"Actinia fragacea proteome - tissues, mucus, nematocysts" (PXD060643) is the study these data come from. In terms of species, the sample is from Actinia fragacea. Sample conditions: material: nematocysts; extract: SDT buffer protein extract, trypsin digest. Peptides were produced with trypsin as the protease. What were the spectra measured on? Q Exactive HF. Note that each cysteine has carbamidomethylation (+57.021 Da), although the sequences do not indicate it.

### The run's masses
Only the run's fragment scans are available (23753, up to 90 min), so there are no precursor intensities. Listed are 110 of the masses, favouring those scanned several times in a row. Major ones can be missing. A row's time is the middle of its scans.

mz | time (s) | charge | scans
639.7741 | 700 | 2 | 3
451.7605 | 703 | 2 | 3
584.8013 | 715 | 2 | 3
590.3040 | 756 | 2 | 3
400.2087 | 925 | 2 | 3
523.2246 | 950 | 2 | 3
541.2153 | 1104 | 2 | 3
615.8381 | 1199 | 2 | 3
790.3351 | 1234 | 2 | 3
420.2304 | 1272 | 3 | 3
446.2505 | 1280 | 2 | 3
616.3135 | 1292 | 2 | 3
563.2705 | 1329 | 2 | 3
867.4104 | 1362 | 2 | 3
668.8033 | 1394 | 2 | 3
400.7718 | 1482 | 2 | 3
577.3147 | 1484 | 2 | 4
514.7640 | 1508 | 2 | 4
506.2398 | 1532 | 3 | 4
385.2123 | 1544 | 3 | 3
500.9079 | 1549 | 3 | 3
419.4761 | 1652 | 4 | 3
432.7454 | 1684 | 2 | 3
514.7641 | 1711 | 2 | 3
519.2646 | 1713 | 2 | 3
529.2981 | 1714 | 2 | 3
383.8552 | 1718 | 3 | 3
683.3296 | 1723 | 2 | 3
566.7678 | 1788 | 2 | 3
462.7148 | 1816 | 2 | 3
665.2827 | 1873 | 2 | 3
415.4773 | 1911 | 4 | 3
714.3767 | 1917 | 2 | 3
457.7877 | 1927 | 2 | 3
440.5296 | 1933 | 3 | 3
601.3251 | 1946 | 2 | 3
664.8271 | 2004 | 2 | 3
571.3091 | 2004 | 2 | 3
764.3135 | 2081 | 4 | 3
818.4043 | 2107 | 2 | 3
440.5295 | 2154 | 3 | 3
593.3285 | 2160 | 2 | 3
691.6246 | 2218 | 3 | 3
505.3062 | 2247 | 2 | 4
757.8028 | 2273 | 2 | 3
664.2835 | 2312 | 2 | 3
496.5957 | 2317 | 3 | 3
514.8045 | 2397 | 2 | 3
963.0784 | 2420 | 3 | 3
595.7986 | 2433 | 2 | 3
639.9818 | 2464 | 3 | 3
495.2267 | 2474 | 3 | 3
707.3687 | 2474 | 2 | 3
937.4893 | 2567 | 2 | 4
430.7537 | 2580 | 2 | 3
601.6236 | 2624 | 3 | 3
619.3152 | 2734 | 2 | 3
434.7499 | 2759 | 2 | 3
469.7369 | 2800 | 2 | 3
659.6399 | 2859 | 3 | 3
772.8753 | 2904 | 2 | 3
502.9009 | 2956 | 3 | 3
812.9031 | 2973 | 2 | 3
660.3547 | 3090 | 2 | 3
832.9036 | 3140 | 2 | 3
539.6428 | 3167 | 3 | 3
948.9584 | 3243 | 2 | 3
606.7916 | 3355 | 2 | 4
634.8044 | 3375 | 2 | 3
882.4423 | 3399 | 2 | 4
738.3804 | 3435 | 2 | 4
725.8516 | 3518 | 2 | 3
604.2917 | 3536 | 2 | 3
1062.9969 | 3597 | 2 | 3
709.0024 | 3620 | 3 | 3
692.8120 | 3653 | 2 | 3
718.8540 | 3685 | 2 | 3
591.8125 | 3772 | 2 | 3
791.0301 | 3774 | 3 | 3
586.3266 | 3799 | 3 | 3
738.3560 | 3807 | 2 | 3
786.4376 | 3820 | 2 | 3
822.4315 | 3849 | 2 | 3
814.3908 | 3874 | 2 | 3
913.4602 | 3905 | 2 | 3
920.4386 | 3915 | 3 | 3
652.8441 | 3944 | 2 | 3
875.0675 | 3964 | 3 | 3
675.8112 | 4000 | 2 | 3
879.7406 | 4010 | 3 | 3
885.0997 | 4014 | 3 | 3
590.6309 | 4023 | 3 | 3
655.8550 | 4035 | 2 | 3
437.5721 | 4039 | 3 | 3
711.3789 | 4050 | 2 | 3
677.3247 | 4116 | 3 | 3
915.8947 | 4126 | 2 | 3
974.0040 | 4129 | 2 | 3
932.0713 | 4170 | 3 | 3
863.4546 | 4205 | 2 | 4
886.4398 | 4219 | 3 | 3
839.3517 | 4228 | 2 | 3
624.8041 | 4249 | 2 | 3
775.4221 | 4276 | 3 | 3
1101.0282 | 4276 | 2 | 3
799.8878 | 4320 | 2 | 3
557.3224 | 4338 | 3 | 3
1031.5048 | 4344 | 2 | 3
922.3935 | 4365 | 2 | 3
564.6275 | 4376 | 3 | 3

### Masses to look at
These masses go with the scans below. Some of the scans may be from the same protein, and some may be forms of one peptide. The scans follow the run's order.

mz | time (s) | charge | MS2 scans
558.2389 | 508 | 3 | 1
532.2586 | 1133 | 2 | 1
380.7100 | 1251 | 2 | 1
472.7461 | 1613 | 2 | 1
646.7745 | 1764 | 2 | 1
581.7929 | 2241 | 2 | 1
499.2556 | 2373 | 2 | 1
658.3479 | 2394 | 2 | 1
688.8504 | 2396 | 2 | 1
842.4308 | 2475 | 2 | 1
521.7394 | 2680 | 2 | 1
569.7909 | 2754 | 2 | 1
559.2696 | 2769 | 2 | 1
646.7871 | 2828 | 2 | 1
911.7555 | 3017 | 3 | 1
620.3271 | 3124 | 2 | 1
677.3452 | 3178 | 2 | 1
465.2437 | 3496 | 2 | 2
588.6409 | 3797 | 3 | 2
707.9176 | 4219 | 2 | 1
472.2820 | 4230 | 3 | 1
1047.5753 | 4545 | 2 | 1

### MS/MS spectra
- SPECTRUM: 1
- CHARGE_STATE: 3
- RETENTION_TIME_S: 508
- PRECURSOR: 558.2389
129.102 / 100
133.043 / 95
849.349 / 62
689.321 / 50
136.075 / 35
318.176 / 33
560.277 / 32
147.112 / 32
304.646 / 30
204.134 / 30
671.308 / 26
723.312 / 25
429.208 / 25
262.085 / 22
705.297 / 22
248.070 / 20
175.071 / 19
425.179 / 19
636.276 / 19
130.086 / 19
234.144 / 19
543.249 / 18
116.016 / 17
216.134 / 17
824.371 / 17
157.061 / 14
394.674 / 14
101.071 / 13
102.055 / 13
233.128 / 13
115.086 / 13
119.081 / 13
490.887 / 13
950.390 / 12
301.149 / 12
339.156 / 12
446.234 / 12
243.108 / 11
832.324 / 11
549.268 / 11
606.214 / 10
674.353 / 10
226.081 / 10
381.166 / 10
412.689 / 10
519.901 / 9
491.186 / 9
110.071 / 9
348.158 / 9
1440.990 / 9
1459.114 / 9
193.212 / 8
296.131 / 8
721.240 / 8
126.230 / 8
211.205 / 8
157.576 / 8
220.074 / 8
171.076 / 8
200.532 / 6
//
Top candidate: CSKPYSTCENQNGK
Reliability: almost certain, 99%
Source protein: Collagen alpha-6(VI) chain-like (LOC116306990, A0A6P8J0L1, Actinia tenebrosa)
Fragment annotation: {"imm. Q": 101.071, "imm. E": 102.055, "y1-H2O+": 129.102, "y1-NH3+": 130.086, "a1+": 133.043, "imm. Y": 136.075, "y1+": 147.112, "y2+": 204.134, "int SK": 216.134, "a2+": 220.074, "int NQ": 243.108, "b2+": 248.070, "int TC": 262.085, "y3-NH3+": 301.149, "y3+": 318.176, "y7++": 425.179, "y4-NH3+": 429.208, "y4+": 446.234, "y5-NH3+": 543.249, "y5+": 560.277, "b5+": 636.276, "y6-H2O+": 671.308, "y6+": 689.321, "b6-H2O+": 705.297, "b6+": 723.312, "y7-NH3+": 832.324, "y7+": 849.349, "y8+": 950.390}

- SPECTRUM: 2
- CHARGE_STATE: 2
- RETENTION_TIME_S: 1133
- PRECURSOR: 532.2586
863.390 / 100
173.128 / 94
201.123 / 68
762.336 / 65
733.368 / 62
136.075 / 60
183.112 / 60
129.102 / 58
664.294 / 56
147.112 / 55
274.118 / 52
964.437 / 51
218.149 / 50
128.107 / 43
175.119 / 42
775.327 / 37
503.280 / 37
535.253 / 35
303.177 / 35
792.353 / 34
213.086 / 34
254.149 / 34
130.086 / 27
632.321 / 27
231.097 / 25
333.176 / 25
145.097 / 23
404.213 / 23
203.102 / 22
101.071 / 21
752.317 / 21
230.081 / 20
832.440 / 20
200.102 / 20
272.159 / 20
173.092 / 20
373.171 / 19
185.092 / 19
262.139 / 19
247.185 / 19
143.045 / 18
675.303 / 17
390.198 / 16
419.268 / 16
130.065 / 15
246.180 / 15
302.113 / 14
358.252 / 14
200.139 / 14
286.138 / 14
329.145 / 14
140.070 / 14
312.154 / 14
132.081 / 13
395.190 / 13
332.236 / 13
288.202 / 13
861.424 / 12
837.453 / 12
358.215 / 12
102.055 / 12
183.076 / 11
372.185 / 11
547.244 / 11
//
Top candidate: VTAQEMADAK
Reliability: almost certain, 99%
Source protein: NADH dehydrogenase [ubiquinone] 1 beta subcomplex subunit 7 (LOC116291899, A0A6P8HEY6, Actinia tenebrosa)
Fragment annotation: {"imm. Q": 101.071, "imm. E": 102.055, "y1-H2O+": 129.102, "y1-NH3+": 130.086, "int TA-CO": 145.097, "y1+": 147.112, "int TA": 173.092, "a2+": 173.128, "b2-H2O+": 183.112, "int AQ": 200.102, "y2-H2O+": 200.139, "b2+": 201.123, "y2+": 218.149, "b3-H2O+": 254.149, "b3+": 272.159, "int AQE": 329.145, "y3+": 333.176, "y4+": 404.213, "y5+": 535.253, "y6+": 664.294, "y7-NH3+": 775.327, "y7+": 792.353, "y8+": 863.390, "y9+": 964.437}
Further peaks fit a co-eluting peptide: ETVTEIQDK, charge 2, m/z 531.77; its peaks: b2+ 231.097, y2+ 262.139, y3+ 390.198, y4+ 503.280, y5+ 632.321, y6+ 733.368, y7+ 832.440

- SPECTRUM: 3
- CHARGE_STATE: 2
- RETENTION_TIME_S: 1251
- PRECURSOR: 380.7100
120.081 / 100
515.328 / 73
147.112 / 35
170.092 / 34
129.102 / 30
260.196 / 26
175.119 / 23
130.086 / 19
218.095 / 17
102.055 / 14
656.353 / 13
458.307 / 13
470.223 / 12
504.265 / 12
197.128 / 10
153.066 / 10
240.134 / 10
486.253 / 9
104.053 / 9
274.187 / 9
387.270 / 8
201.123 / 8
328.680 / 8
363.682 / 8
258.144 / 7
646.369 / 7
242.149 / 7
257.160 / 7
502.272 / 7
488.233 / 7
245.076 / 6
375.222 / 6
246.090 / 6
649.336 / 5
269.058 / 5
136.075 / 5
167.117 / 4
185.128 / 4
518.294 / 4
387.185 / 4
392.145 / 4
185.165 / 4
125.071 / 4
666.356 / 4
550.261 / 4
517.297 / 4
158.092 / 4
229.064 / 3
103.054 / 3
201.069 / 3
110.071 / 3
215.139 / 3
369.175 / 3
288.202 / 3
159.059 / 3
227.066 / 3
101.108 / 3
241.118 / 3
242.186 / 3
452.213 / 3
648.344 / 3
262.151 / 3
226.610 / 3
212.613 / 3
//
Top candidate: NMGAIVR
Reliability: almost certain, 99%
Source protein: NAD(P) transhydrogenase, mitochondrial (LOC116305171, A0A6P8IV90, Actinia tenebrosa)
Fragment annotation: {"imm. M": 104.053, "y1-NH3+": 158.092, "y1+": 175.119, "a2+": 218.095, "b2-NH3+": 229.064, "int GAI": 242.149, "b2+": 246.090, "y2-NH3+": 257.160, "y2+": 274.187, "y3+": 387.270, "y4+": 458.307, "y5+": 515.328, "y6+": 646.369}

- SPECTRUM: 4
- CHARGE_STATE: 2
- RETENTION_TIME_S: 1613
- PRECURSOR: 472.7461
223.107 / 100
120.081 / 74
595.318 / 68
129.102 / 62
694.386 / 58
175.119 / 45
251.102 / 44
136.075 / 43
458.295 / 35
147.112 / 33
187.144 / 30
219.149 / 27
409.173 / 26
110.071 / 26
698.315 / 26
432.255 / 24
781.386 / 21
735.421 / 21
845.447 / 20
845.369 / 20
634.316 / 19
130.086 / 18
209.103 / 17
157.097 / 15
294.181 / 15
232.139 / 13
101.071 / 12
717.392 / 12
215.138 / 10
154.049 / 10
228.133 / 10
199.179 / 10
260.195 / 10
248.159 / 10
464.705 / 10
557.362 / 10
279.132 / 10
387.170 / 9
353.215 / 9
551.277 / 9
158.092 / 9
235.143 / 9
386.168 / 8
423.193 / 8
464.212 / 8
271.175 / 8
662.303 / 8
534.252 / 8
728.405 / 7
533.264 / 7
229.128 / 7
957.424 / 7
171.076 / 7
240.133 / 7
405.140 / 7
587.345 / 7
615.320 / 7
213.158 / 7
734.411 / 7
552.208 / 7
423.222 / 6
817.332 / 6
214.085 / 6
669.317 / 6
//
Top candidate: SYVYSVAR
Reliability: almost certain, 98%
Source protein: Isovaleryl-CoA dehydrogenase, mitochondrial (LOC116296749, A0A6P8HZ27, Actinia tenebrosa)
Fragment annotation: {"imm. Y": 136.075, "y1-NH3+": 158.092, "y1+": 175.119, "a2+": 223.107, "y2-NH3+": 229.128, "b2+": 251.102, "y4+": 432.255, "y5+": 595.318, "y6+": 694.386}

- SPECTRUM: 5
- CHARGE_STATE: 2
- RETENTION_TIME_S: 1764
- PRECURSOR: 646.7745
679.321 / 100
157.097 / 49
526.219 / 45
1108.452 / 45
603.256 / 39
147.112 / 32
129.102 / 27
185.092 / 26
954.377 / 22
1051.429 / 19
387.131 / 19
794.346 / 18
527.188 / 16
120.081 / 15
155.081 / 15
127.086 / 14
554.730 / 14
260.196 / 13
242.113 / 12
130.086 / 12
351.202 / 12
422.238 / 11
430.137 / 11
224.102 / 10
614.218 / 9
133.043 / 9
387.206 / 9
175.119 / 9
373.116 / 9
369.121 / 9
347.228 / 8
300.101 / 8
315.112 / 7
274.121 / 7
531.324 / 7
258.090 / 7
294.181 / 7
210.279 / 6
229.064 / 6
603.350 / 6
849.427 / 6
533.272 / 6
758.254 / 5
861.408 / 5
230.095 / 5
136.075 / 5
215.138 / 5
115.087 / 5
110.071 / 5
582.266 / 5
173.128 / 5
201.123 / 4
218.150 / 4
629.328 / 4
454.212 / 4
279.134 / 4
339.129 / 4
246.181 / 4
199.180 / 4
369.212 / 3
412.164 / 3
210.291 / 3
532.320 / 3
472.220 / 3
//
Top candidate: SPGPCDPCAGFK
Reliability: almost certain, 99%
Source protein: Collagen alpha-6(VI) chain-like (LOC116306990, A0A6P8J0L1, Actinia tenebrosa)
Fragment annotation: {"imm. F": 120.081, "int PG-CO": 127.086, "y1-H2O+": 129.102, "y1-NH3+": 130.086, "imm. C(cam)": 133.043, "y1+": 147.112, "int PG": 155.081, "a2+": 157.097, "b2+": 185.092, "b3-H2O+": 224.102, "int PC-CO": 230.095, "b3+": 242.113, "int PC": 258.090, "y2+": 294.181, "int GPC": 315.112, "y3+": 351.202, "int PCD": 373.116, "int PGPC": 412.164, "y4+": 422.238, "int GPCD": 430.137, "y9++": 526.219, "int PGPCD": 527.188, "y10++": 554.730, "y5+": 582.266, "y11++": 603.256, "b6+": 614.218, "y6+": 679.321, "y7+": 794.346, "y8+": 954.377, "y9+": 1051.429, "y10+": 1108.452}

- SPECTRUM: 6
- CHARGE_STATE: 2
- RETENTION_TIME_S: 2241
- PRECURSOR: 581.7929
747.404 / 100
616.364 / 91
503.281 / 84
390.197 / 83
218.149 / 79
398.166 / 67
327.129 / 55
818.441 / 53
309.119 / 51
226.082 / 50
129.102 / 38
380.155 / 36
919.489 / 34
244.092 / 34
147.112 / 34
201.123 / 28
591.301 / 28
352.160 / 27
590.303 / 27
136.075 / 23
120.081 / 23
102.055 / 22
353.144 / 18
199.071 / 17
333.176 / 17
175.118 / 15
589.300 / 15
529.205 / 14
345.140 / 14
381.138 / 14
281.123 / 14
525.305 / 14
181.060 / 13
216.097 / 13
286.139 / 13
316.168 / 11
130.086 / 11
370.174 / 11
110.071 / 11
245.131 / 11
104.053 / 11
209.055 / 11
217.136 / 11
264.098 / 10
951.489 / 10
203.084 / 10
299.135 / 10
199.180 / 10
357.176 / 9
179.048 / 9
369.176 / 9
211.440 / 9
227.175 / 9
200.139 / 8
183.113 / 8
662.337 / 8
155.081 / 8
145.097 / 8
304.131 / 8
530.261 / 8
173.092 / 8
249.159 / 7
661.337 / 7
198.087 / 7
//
Top candidate: ENTAMLLGDAK
Reliability: almost certain, 99%
Source protein: NAD(P) transhydrogenase, mitochondrial (LOC116305171, A0A6P8IV90, Actinia tenebrosa)
Fragment annotation: {"a1+": 102.055, "imm. M": 104.053, "y1-H2O+": 129.102, "y1-NH3+": 130.086, "int TA-CO": 145.097, "y1+": 147.112, "int TA-H2O": 155.081, "int TA": 173.092, "int LL-CO": 199.180, "y2-H2O+": 200.139, "y2-NH3+": 201.123, "int AM": 203.084, "a2+": 216.097, "int ML-CO": 217.136, "y2+": 218.149, "b2-H2O+": 226.082, "int LL": 227.175, "b2+": 244.092, "int ML": 245.131, "int LGD": 286.139, "int TAM": 304.131, "int AML": 316.168, "b3-H2O+": 327.129, "y3+": 333.176, "b3+": 345.140, "int LGDA": 357.176, "y4+": 390.197, "b4-H2O+": 398.166, "y5+": 503.281, "b5-H2O+": 529.205, "y6+": 616.364, "y7+": 747.404, "y8+": 818.441, "y9+": 919.489}

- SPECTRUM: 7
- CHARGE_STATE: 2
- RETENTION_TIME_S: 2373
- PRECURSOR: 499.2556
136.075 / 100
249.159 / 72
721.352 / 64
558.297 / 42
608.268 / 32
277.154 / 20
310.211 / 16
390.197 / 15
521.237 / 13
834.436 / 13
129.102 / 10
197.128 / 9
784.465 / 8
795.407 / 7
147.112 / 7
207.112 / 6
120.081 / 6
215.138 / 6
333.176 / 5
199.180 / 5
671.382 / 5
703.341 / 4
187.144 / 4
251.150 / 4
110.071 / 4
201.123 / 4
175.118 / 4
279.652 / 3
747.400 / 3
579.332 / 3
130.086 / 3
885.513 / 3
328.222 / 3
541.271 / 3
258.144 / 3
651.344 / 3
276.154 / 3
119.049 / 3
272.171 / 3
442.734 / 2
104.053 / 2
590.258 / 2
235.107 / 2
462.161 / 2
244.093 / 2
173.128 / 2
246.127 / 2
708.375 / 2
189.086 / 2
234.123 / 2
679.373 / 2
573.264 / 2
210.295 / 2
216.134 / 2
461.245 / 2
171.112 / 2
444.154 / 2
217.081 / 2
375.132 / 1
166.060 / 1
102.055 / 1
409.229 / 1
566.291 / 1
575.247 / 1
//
Top candidate: YLLSMGGEK
Reliability: almost certain, 99%
Source protein: NAD(P) transhydrogenase, mitochondrial (LOC116305171, A0A6P8IV90, Actinia tenebrosa)
Fragment annotation: {"imm. E": 102.055, "imm. M": 104.053, "y1-H2O+": 129.102, "y1-NH3+": 130.086, "imm. Y": 136.075, "y1+": 147.112, "int LS-CO": 173.128, "int LS": 201.123, "int GGE": 244.093, "a2+": 249.159, "y2-H2O+": 258.144, "y2+": 276.154, "b2+": 277.154, "y3+": 333.176, "int MGGE": 375.132, "y4+": 390.197, "y5+": 521.237, "y6-H2O+": 590.258, "y6+": 608.268, "y7-H2O+": 703.341, "y7+": 721.352, "y8+": 834.436}

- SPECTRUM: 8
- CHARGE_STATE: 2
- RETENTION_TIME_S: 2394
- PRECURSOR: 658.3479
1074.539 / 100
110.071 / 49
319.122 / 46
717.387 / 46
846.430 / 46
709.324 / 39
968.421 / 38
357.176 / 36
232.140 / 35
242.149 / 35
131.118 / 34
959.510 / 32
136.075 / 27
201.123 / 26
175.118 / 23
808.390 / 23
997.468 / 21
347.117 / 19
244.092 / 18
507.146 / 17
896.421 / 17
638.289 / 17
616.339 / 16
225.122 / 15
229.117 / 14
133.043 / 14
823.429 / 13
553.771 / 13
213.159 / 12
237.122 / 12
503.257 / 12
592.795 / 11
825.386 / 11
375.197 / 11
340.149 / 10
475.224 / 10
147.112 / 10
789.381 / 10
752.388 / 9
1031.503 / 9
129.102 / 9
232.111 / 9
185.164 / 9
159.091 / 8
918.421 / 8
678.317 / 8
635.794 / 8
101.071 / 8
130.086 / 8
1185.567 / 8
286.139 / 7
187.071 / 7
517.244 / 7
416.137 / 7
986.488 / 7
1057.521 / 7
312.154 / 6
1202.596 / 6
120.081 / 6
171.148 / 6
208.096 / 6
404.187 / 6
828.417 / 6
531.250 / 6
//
Top candidate: LQDLETLQAER
Reliability: almost certain, 99%
Source protein: Myosin-9-like (LOC116295300, A0A6P8I228, Actinia tenebrosa)
Fragment annotation: {"imm. Q": 101.071, "y1+": 175.118, "b2-NH3+": 225.122, "b2+": 242.149, "b3-NH3+": 340.149, "b3+": 357.176, "y3+": 375.197, "y4+": 503.257, "y10-H2O++": 592.795, "y5+": 616.339, "y6+": 717.387, "y7-H2O+": 828.417, "y7+": 846.430, "y8+": 959.510, "y9-NH3+": 1057.521, "y9+": 1074.539, "y10-NH3+": 1185.567, "y10+": 1202.596}

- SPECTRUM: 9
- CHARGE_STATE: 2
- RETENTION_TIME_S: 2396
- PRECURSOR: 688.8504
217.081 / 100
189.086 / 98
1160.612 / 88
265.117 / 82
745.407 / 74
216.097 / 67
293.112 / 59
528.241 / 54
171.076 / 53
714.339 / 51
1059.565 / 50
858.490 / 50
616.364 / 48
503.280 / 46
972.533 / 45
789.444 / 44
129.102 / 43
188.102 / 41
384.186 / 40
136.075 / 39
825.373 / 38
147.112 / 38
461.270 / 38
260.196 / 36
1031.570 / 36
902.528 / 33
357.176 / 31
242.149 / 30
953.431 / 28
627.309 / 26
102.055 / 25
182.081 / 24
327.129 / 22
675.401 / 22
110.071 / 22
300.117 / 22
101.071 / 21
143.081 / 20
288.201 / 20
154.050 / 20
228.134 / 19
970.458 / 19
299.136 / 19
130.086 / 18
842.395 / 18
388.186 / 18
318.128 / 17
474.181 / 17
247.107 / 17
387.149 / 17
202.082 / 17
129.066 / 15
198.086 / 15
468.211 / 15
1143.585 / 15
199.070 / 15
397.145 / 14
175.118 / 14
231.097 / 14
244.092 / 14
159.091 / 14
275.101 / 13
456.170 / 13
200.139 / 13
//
Top candidate: SETSNLEINE(+14.02)VK
Reliability: about even, 55%
Source protein: Myosin-9-like (LOC116295300, A0A6P8I228, Actinia tenebrosa), if the peptide is right
Fragment annotation: {"imm. E": 102.055, "y1-H2O+": 129.102, "y1-NH3+": 130.086, "y1+": 147.112, "a2+": 189.086, "b2-H2O+": 199.070, "b2+": 217.081, "b3-H2O+": 300.117, "b3+": 318.128, "int NLE": 357.176, "b4-H2O+": 387.149, "y4+": 503.280, "y5+": 616.364, "y6+": 745.407, "y7+": 858.490, "y8+": 972.533, "y9+": 1059.565, "y10-NH3+": 1143.585, "y10+": 1160.612}

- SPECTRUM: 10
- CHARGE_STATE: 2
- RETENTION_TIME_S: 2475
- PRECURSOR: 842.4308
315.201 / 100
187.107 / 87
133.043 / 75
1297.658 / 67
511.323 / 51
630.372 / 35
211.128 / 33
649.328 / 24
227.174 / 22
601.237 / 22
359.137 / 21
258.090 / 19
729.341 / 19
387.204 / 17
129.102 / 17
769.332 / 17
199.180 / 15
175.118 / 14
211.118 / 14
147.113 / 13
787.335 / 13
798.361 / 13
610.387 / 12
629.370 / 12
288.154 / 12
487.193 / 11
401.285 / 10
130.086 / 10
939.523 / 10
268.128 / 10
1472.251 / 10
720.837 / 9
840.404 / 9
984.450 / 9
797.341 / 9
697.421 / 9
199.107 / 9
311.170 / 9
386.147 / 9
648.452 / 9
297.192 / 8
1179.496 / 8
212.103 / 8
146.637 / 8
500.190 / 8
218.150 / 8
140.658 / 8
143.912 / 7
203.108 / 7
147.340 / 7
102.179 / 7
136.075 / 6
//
Top candidate: LLCPTCNQSVPVPAK
Reliability: almost certain, 99%
Source protein: E3 ubiquitin-protein ligase TRIM71-like (LOC116299426, A0A6P8I9T6, Actinia tenebrosa)
Fragment annotation: {"y1-H2O+": 129.102, "y1-NH3+": 130.086, "imm. C(cam)": 133.043, "y1+": 147.113, "a2+": 199.180, "y2+": 218.150, "b2+": 227.174, "y3-H2O+": 297.192, "y3+": 315.201, "int CPT": 359.137, "b3+": 387.204, "y5+": 511.323, "int PTCNQ": 601.237, "y6+": 610.387, "y12++": 649.328, "y7+": 697.421, "y13-NH3++": 720.837, "y13++": 729.341, "y9+": 939.523, "y12+": 1297.658}

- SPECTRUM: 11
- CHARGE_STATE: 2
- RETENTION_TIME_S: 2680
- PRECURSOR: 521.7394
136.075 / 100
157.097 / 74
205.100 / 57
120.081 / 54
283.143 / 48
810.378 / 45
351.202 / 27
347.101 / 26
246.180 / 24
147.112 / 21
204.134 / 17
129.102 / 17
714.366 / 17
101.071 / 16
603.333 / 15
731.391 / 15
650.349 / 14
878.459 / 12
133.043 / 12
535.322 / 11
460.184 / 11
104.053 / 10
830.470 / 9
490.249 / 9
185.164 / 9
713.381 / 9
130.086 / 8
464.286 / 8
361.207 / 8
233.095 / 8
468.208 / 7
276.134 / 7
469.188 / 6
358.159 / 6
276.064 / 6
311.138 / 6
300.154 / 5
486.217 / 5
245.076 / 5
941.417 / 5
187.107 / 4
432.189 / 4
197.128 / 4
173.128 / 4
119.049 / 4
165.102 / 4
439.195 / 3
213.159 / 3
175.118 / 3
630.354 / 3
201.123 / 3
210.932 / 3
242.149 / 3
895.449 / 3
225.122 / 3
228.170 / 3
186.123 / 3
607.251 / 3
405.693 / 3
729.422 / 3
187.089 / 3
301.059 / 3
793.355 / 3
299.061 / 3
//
Top candidate: TMCDALFGK
Reliability: almost certain, 99%
Source protein: NAD(P) transhydrogenase, mitochondrial (LOC116305171, A0A6P8IV90, Actinia tenebrosa)
Fragment annotation: {"imm. M": 104.053, "imm. F": 120.081, "y1-H2O+": 129.102, "y1-NH3+": 130.086, "imm. C(cam)": 133.043, "y1+": 147.112, "y2-H2O+": 186.123, "y2-NH3+": 187.107, "y2+": 204.134, "a2+": 205.100, "b2+": 233.095, "int DAL": 300.154, "int CDA": 347.101, "y3+": 351.202, "y7++": 405.693, "int CDAL": 460.184, "y4+": 464.286, "y5+": 535.322, "y6+": 650.349, "y7-NH3+": 793.355, "y7+": 810.378, "y8+": 941.417}

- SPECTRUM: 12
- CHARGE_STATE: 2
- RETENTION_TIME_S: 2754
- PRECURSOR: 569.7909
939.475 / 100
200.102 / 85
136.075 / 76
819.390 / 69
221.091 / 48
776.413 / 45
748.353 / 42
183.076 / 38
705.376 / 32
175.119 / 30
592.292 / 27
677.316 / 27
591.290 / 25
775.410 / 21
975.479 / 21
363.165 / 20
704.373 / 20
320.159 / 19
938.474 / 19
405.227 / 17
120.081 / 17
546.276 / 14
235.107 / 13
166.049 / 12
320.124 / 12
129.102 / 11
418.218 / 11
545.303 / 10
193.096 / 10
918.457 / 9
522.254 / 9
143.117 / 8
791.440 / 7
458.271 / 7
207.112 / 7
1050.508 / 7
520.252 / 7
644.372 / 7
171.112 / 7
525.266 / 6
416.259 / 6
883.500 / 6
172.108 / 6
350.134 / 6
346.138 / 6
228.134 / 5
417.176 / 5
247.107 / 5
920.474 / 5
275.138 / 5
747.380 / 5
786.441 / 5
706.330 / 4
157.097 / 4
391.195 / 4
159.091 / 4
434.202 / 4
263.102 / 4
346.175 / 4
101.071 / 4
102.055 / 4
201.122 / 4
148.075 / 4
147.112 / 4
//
Top candidate: AQYAIADMVR as its M+1 isotope
Reliability: almost certain, 99%
Source protein: NAD(P) transhydrogenase, mitochondrial (LOC116305171, A0A6P8IV90, Actinia tenebrosa)
Fragment annotation: {"imm. Q": 101.071, "imm. Y": 136.075, "a2+": 172.108, "y1+": 175.119, "b2-NH3+": 183.076, "b2+": 200.102, "b3-NH3+": 346.138, "b3+": 363.165, "y3+": 405.227, "b4-NH3+": 417.176, "b4+": 434.202, "y4+": 520.252, "y5+": 591.290, "y5+ isotope": 592.292, "y6+": 704.373, "y6+ isotope": 705.376, "y7+": 775.410, "y7+ isotope": 776.413, "y8+": 938.474, "y8+ isotope": 939.475}

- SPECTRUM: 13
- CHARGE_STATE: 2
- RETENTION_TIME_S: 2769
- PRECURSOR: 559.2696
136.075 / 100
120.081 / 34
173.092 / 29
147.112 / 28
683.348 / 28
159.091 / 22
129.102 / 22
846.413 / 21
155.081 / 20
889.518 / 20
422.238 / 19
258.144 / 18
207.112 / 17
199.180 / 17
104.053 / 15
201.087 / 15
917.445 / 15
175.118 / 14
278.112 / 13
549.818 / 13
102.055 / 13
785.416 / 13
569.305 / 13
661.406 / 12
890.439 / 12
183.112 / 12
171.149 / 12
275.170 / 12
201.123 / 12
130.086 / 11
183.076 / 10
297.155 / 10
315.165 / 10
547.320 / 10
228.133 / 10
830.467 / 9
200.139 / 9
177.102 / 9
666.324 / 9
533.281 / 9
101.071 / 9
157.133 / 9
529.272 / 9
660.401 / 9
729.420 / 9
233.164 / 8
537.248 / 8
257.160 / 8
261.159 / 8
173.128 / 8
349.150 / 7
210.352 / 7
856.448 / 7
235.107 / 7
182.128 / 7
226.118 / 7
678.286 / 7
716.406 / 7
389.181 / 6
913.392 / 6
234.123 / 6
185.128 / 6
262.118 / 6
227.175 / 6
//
Top candidate: EAAYNFFQK
Reliability: almost certain, 99%
Source protein: Isovaleryl-CoA dehydrogenase, mitochondrial (LOC116296749, A0A6P8HZ27, Actinia tenebrosa)
Fragment annotation: {"imm. Q": 101.071, "a1+": 102.055, "imm. F": 120.081, "y1-H2O+": 129.102, "y1-NH3+": 130.086, "imm. Y": 136.075, "y1+": 147.112, "a2+": 173.092, "b2-H2O+": 183.076, "b2+": 201.087, "int AY-CO": 207.112, "int NF-CO": 234.123, "int AY": 235.107, "y2-H2O+": 257.160, "y2-NH3+": 258.144, "int NF": 262.118, "y2+": 275.170, "int YN": 278.112, "int AYN": 349.150, "y3+": 422.238, "y4+": 569.305, "y5-NH3+": 666.324, "b6-H2O+": 678.286, "y5+": 683.348, "y6+": 846.413, "y7+": 917.445}

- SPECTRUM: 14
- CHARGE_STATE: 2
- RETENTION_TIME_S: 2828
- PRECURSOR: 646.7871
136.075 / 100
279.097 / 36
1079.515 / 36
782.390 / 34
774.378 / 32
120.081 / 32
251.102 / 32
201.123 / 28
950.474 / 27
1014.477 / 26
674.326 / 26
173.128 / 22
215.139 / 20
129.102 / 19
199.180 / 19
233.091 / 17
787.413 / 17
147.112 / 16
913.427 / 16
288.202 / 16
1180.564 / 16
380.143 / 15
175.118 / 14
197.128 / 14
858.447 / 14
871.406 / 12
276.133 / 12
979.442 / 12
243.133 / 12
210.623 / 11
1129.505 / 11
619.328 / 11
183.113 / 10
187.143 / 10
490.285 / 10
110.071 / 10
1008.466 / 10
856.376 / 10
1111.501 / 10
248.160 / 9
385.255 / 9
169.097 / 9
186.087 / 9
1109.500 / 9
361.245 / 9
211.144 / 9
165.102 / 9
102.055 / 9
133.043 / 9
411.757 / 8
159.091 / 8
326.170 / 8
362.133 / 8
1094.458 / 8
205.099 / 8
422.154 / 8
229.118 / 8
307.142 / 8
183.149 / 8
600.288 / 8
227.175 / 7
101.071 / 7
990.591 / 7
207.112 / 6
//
Top candidate: YDTMYEELTK
Reliability: almost certain, 99%
Source protein: Myosin-9-like (LOC116295300, A0A6P8I228, Actinia tenebrosa)
Fragment annotation: {"imm. E": 102.055, "y1-H2O+": 129.102, "imm. Y": 136.075, "y1+": 147.112, "y2+": 248.160, "a2+": 251.102, "b2+": 279.097, "y3+": 361.245, "b3-H2O+": 362.133, "b3+": 380.143, "int YEE": 422.154, "y4+": 490.285, "y5+": 619.328, "y6+": 782.390, "y7+": 913.427, "y8+": 1014.477, "y9-H2O+": 1111.501, "y9+": 1129.505}

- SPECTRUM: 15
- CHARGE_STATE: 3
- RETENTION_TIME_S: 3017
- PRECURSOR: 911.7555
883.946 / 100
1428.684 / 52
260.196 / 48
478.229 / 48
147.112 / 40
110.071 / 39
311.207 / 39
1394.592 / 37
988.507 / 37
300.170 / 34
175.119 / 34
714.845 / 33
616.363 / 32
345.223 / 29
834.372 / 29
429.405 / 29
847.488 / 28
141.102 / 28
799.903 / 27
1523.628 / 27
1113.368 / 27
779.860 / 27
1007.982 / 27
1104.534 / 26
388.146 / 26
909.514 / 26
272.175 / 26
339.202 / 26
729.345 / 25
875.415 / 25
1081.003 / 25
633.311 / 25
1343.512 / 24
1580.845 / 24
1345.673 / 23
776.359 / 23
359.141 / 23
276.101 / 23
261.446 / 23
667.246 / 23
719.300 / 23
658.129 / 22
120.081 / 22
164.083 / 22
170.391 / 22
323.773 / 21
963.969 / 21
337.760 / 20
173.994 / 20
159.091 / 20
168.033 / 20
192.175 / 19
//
Top candidate: GTNDGQFSCPAGISTDSEGHVAVADLK
Reliability: highly likely, 90%
Source protein: E3 ubiquitin-protein ligase TRIM71-like (LOC116299426, A0A6P8I9T6, Actinia tenebrosa)
Fragment annotation: {"imm. H": 110.071, "imm. F": 120.081, "y1+": 147.112, "y2+": 260.196, "y6-NH3++": 300.170, "int PAGI": 339.202, "b4+": 388.146, "y6+": 616.363, "y14++": 714.845, "y16++": 799.903, "y18++": 883.946, "y9+": 909.514, "y19++": 963.969, "y21++": 1081.003, "y14+": 1428.684}

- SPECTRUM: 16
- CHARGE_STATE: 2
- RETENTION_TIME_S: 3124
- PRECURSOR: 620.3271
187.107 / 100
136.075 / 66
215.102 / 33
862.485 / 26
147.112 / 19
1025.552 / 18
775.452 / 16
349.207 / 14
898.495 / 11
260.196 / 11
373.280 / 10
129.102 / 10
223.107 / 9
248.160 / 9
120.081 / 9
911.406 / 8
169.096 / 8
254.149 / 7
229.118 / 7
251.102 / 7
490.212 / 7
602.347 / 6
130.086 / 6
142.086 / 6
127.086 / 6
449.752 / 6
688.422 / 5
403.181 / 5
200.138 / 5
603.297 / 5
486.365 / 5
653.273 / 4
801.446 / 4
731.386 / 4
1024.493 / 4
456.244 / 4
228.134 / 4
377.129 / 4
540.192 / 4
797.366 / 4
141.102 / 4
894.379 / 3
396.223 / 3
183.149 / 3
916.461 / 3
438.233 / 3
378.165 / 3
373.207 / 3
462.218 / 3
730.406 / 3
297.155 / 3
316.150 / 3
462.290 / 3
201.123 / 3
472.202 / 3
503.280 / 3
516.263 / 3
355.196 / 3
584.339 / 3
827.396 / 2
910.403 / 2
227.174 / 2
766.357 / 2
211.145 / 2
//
Top candidate: DVYSSSDIILK
Reliability: almost certain, 99%
Source protein: NAD(P) transhydrogenase, mitochondrial (LOC116305171, A0A6P8IV90, Actinia tenebrosa)
Fragment annotation: {"y1-H2O+": 129.102, "y1-NH3+": 130.086, "imm. Y": 136.075, "y1+": 147.112, "a2+": 187.107, "int DI-CO": 201.123, "b2+": 215.102, "int YS-CO": 223.107, "int II": 227.174, "int DI": 229.118, "int YS": 251.102, "y2+": 260.196, "int SDI": 316.150, "y3+": 373.280, "int SSSD": 377.129, "b3+": 378.165, "int SSDI": 403.181, "y4+": 486.365, "y6+": 688.422, "y7+": 775.452, "y8+": 862.485, "y9+": 1025.552}

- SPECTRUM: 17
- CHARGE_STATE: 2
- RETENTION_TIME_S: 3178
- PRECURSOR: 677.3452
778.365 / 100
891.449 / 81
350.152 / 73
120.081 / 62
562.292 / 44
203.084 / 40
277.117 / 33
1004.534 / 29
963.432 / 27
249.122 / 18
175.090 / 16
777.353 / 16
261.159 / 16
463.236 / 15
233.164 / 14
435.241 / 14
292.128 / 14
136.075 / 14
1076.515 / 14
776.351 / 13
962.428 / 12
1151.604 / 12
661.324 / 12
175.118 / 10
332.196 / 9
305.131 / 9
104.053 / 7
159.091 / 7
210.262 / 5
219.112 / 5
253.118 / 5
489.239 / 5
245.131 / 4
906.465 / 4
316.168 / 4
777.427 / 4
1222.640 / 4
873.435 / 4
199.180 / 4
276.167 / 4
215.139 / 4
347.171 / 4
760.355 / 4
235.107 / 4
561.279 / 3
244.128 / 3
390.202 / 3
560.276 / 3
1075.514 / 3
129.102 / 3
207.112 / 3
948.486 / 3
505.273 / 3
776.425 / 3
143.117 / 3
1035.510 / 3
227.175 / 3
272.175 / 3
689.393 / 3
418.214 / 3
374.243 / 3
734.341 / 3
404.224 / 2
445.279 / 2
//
Top candidate: unknown

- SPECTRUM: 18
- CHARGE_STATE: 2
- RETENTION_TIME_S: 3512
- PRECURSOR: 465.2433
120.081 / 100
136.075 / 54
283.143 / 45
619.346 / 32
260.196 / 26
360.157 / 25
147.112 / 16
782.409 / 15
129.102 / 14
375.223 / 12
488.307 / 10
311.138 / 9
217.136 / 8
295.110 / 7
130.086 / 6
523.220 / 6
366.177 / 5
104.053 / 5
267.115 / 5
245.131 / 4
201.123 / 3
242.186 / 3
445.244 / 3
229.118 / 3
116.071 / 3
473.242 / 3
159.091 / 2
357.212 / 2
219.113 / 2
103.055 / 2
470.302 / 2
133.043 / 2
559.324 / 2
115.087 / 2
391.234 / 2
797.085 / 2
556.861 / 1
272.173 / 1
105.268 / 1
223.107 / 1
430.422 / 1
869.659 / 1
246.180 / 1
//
Top candidate: FYMVEIK
Reliability: almost certain, 99%
Source protein: RNA-directed RNA polymerase (LOC116292984, A0A6P8HMH6, Actinia tenebrosa)
Fragment annotation: {"imm. M": 104.053, "imm. F": 120.081, "y1-H2O+": 129.102, "y1-NH3+": 130.086, "imm. Y": 136.075, "y1+": 147.112, "int VE-CO": 201.123, "int VE": 229.118, "y2-H2O+": 242.186, "y2+": 260.196, "int YM-CO": 267.115, "a2+": 283.143, "int YM": 295.110, "b2+": 311.138, "int MVE": 360.157, "int MVEI": 473.242, "y4+": 488.307, "int YMVE": 523.220, "y5+": 619.346, "y6+": 782.409}

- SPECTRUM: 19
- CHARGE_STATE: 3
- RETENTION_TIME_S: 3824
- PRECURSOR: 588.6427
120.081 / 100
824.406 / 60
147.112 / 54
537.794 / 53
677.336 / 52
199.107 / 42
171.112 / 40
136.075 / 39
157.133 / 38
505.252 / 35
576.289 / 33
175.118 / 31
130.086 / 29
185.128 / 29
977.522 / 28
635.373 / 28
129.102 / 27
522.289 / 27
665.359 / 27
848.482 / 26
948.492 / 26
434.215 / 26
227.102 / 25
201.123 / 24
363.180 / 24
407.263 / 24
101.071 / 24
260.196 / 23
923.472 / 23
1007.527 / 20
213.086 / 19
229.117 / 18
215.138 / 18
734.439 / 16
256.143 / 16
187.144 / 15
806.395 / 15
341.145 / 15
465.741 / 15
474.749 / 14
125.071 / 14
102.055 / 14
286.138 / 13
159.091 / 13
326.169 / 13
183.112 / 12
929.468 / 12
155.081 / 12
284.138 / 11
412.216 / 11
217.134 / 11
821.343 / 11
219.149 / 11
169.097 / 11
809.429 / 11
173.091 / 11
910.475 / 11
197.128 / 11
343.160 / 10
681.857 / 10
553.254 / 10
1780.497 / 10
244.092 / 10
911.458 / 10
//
Top candidate: ALITADQQVFTAAAGMR
Reliability: almost certain, 99%
Source protein: Collagen alpha-6(VI) chain-like (LOC116306990, A0A6P8J0L1, Actinia tenebrosa)
Fragment annotation: {"imm. Q": 101.071, "imm. F": 120.081, "a2+": 157.133, "y1+": 175.118, "b2+": 185.128, "y3+": 363.180, "y4+": 434.215, "y5+": 505.252, "y6+": 576.289, "y7+": 677.336, "y8-H2O+": 806.395, "y8+": 824.406, "y9+": 923.472}

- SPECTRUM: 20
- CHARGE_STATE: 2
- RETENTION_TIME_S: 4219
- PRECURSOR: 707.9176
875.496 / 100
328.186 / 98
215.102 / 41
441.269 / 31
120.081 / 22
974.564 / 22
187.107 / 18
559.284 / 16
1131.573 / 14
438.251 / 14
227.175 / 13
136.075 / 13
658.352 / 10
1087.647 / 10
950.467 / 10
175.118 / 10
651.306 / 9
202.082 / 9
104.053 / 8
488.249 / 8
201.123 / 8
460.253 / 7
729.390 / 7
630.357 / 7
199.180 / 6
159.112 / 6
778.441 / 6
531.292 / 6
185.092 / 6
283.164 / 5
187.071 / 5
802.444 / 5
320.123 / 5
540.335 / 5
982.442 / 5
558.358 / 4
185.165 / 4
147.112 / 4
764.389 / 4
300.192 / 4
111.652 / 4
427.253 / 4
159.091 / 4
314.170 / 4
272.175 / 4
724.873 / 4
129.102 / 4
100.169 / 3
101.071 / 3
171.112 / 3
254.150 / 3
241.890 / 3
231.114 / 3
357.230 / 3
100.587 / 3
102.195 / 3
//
Top candidate: DVIIVPGYGLAVAK
Reliability: almost certain, 99%
Source protein: NAD(P) transhydrogenase, mitochondrial (LOC116305171, A0A6P8IV90, Actinia tenebrosa)
Fragment annotation: {"y1-H2O+": 129.102, "imm. Y": 136.075, "y1+": 147.112, "int GL": 171.112, "a2+": 187.107, "int II-CO": 199.180, "y2-NH3+": 201.123, "b2+": 215.102, "int II": 227.175, "int VPG": 254.150, "a3+": 300.192, "b3+": 328.186, "y9++": 438.251, "b4+": 441.269, "int PGYGL": 488.249, "b5+": 540.335, "y6+": 558.358, "int PGYGLA": 559.284, "y8+": 778.441, "y9+": 875.496, "y10+": 974.564, "y11+": 1087.647}

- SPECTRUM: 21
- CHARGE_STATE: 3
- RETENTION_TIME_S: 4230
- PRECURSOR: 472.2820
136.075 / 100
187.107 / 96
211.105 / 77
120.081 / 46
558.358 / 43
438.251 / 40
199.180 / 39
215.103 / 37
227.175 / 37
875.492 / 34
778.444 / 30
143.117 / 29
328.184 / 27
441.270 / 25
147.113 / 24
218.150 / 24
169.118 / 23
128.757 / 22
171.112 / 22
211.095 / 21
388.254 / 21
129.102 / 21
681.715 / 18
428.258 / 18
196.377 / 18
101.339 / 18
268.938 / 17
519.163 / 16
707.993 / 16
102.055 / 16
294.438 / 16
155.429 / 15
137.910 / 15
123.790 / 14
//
The same neutral mass as scan 20, at another charge and at about the same time. Recurring here: scan 20's b2+, b3+, b4+, y1+, y6+, y8+, y9+ and y9++.
Top candidate: DVIIVPGYGLAVAK
Reliability: almost certain, 99%
Source protein: NAD(P) transhydrogenase, mitochondrial (LOC116305171, A0A6P8IV90, Actinia tenebrosa)
Fragment annotation: {"y1-H2O+": 129.102, "imm. Y": 136.075, "int GL-CO": 143.117, "y1+": 147.113, "int GL": 171.112, "a2+": 187.107, "int II-CO": 199.180, "b2+": 215.103, "y2+": 218.150, "int II": 227.175, "b3+": 328.184, "y4+": 388.254, "y9++": 438.251, "b4+": 441.270, "y6+": 558.358, "y8+": 778.444, "y9+": 875.492}

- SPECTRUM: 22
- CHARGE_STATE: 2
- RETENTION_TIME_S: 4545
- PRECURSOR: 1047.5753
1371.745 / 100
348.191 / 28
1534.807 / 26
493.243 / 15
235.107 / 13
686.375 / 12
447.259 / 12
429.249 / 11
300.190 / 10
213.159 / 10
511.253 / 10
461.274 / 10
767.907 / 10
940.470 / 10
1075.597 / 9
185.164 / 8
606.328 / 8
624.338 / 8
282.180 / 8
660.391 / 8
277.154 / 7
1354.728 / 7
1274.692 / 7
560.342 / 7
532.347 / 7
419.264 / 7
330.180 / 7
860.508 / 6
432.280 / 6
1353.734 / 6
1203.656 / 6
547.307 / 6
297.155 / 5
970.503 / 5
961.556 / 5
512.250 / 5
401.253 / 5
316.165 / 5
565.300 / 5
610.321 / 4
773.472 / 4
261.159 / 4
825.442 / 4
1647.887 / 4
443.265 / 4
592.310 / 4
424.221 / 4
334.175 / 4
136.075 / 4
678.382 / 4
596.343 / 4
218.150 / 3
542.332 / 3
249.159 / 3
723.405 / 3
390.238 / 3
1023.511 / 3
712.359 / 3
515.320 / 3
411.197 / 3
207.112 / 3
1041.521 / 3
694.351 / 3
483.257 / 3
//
Top candidate: unassigned

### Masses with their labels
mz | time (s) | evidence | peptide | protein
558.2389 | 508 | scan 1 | CSKPYSTCENQNGK | Collagen alpha-6(VI) chain-like (A0A6P8J0L1)
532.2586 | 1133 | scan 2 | VTAQEMADAK | NADH dehydrogenase [ubiquinone] 1 beta subcomplex subunit 7 (A0A6P8HEY6)
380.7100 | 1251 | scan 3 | NMGAIVR | NAD(P) transhydrogenase, mitochondrial (A0A6P8IV90)
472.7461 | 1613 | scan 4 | SYVYSVAR | Isovaleryl-CoA dehydrogenase, mitochondrial (A0A6P8HZ27)
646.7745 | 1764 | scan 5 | SPGPCDPCAGFK | Collagen alpha-6(VI) chain-like (A0A6P8J0L1)
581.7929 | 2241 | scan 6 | ENTAMLLGDAK | NAD(P) transhydrogenase, mitochondrial (A0A6P8IV90)
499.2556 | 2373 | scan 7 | YLLSMGGEK | NAD(P) transhydrogenase, mitochondrial (A0A6P8IV90)
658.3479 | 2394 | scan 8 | LQDLETLQAER | Myosin-9-like (A0A6P8I228)
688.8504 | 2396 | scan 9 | SETSNLEINE(+14.02)VK (uncertain) | Myosin-9-like (A0A6P8I228), if the peptide is right
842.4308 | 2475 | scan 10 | LLCPTCNQSVPVPAK | E3 ubiquitin-protein ligase TRIM71-like (A0A6P8I9T6)
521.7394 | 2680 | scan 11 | TMCDALFGK | NAD(P) transhydrogenase, mitochondrial (A0A6P8IV90)
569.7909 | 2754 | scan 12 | AQYAIADMVR as its M+1 isotope | NAD(P) transhydrogenase, mitochondrial (A0A6P8IV90)
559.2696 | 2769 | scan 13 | EAAYNFFQK | Isovaleryl-CoA dehydrogenase, mitochondrial (A0A6P8HZ27)
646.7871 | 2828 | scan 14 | YDTMYEELTK | Myosin-9-like (A0A6P8I228)
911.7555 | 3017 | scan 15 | GTNDGQFSCPAGISTDSEGHVAVADLK | E3 ubiquitin-protein ligase TRIM71-like (A0A6P8I9T6)
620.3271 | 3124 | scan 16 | DVYSSSDIILK | NAD(P) transhydrogenase, mitochondrial (A0A6P8IV90)
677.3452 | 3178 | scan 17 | unknown | -
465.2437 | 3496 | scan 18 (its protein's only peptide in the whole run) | FYMVEIK | RNA-directed RNA polymerase (A0A6P8HMH6) (rests on one peptide)
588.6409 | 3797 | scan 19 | ALITADQQVFTAAAGMR | Collagen alpha-6(VI) chain-like (A0A6P8J0L1)
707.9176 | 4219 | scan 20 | DVIIVPGYGLAVAK | NAD(P) transhydrogenase, mitochondrial (A0A6P8IV90)
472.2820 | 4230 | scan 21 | DVIIVPGYGLAVAK | NAD(P) transhydrogenase, mitochondrial (A0A6P8IV90)
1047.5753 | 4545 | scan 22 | unknown | -

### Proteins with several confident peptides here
- Scans 1, 5 and 19: 3 peptides of Collagen alpha-6(VI) chain-like (LOC116306990, A0A6P8J0L1, Actinia tenebrosa). These scans cover residues 1767-1792 and 1935-1951 of its 2039 residues.
- Scans 3, 6, 7, 11, 12, 16, 20 and 21: 7 peptides of NAD(P) transhydrogenase, mitochondrial (LOC116305171, A0A6P8IV90, Actinia tenebrosa). These scans cover residues 139-149, 264-270, 412-420, 930-953 and 1064-1083 of its 1091 residues.
- Scans 4 and 13: 2 peptides of Isovaleryl-CoA dehydrogenase, mitochondrial (LOC116296749, A0A6P8HZ27, Actinia tenebrosa). These scans cover residues 50-58 and 337-344 of its 422 residues.
- Scans 8 and 14: 2 peptides of Myosin-9-like (LOC116295300, A0A6P8I228, Actinia tenebrosa). These scans cover residues 304-314 and 670-679 of its 1544 residues. Scan 9 may belong here too.
- Scans 10 and 15: 2 peptides of E3 ubiquitin-protein ligase TRIM71-like (LOC116299426, A0A6P8I9T6, Actinia tenebrosa). These scans cover residues 52-66 and 666-692 of its 749 residues.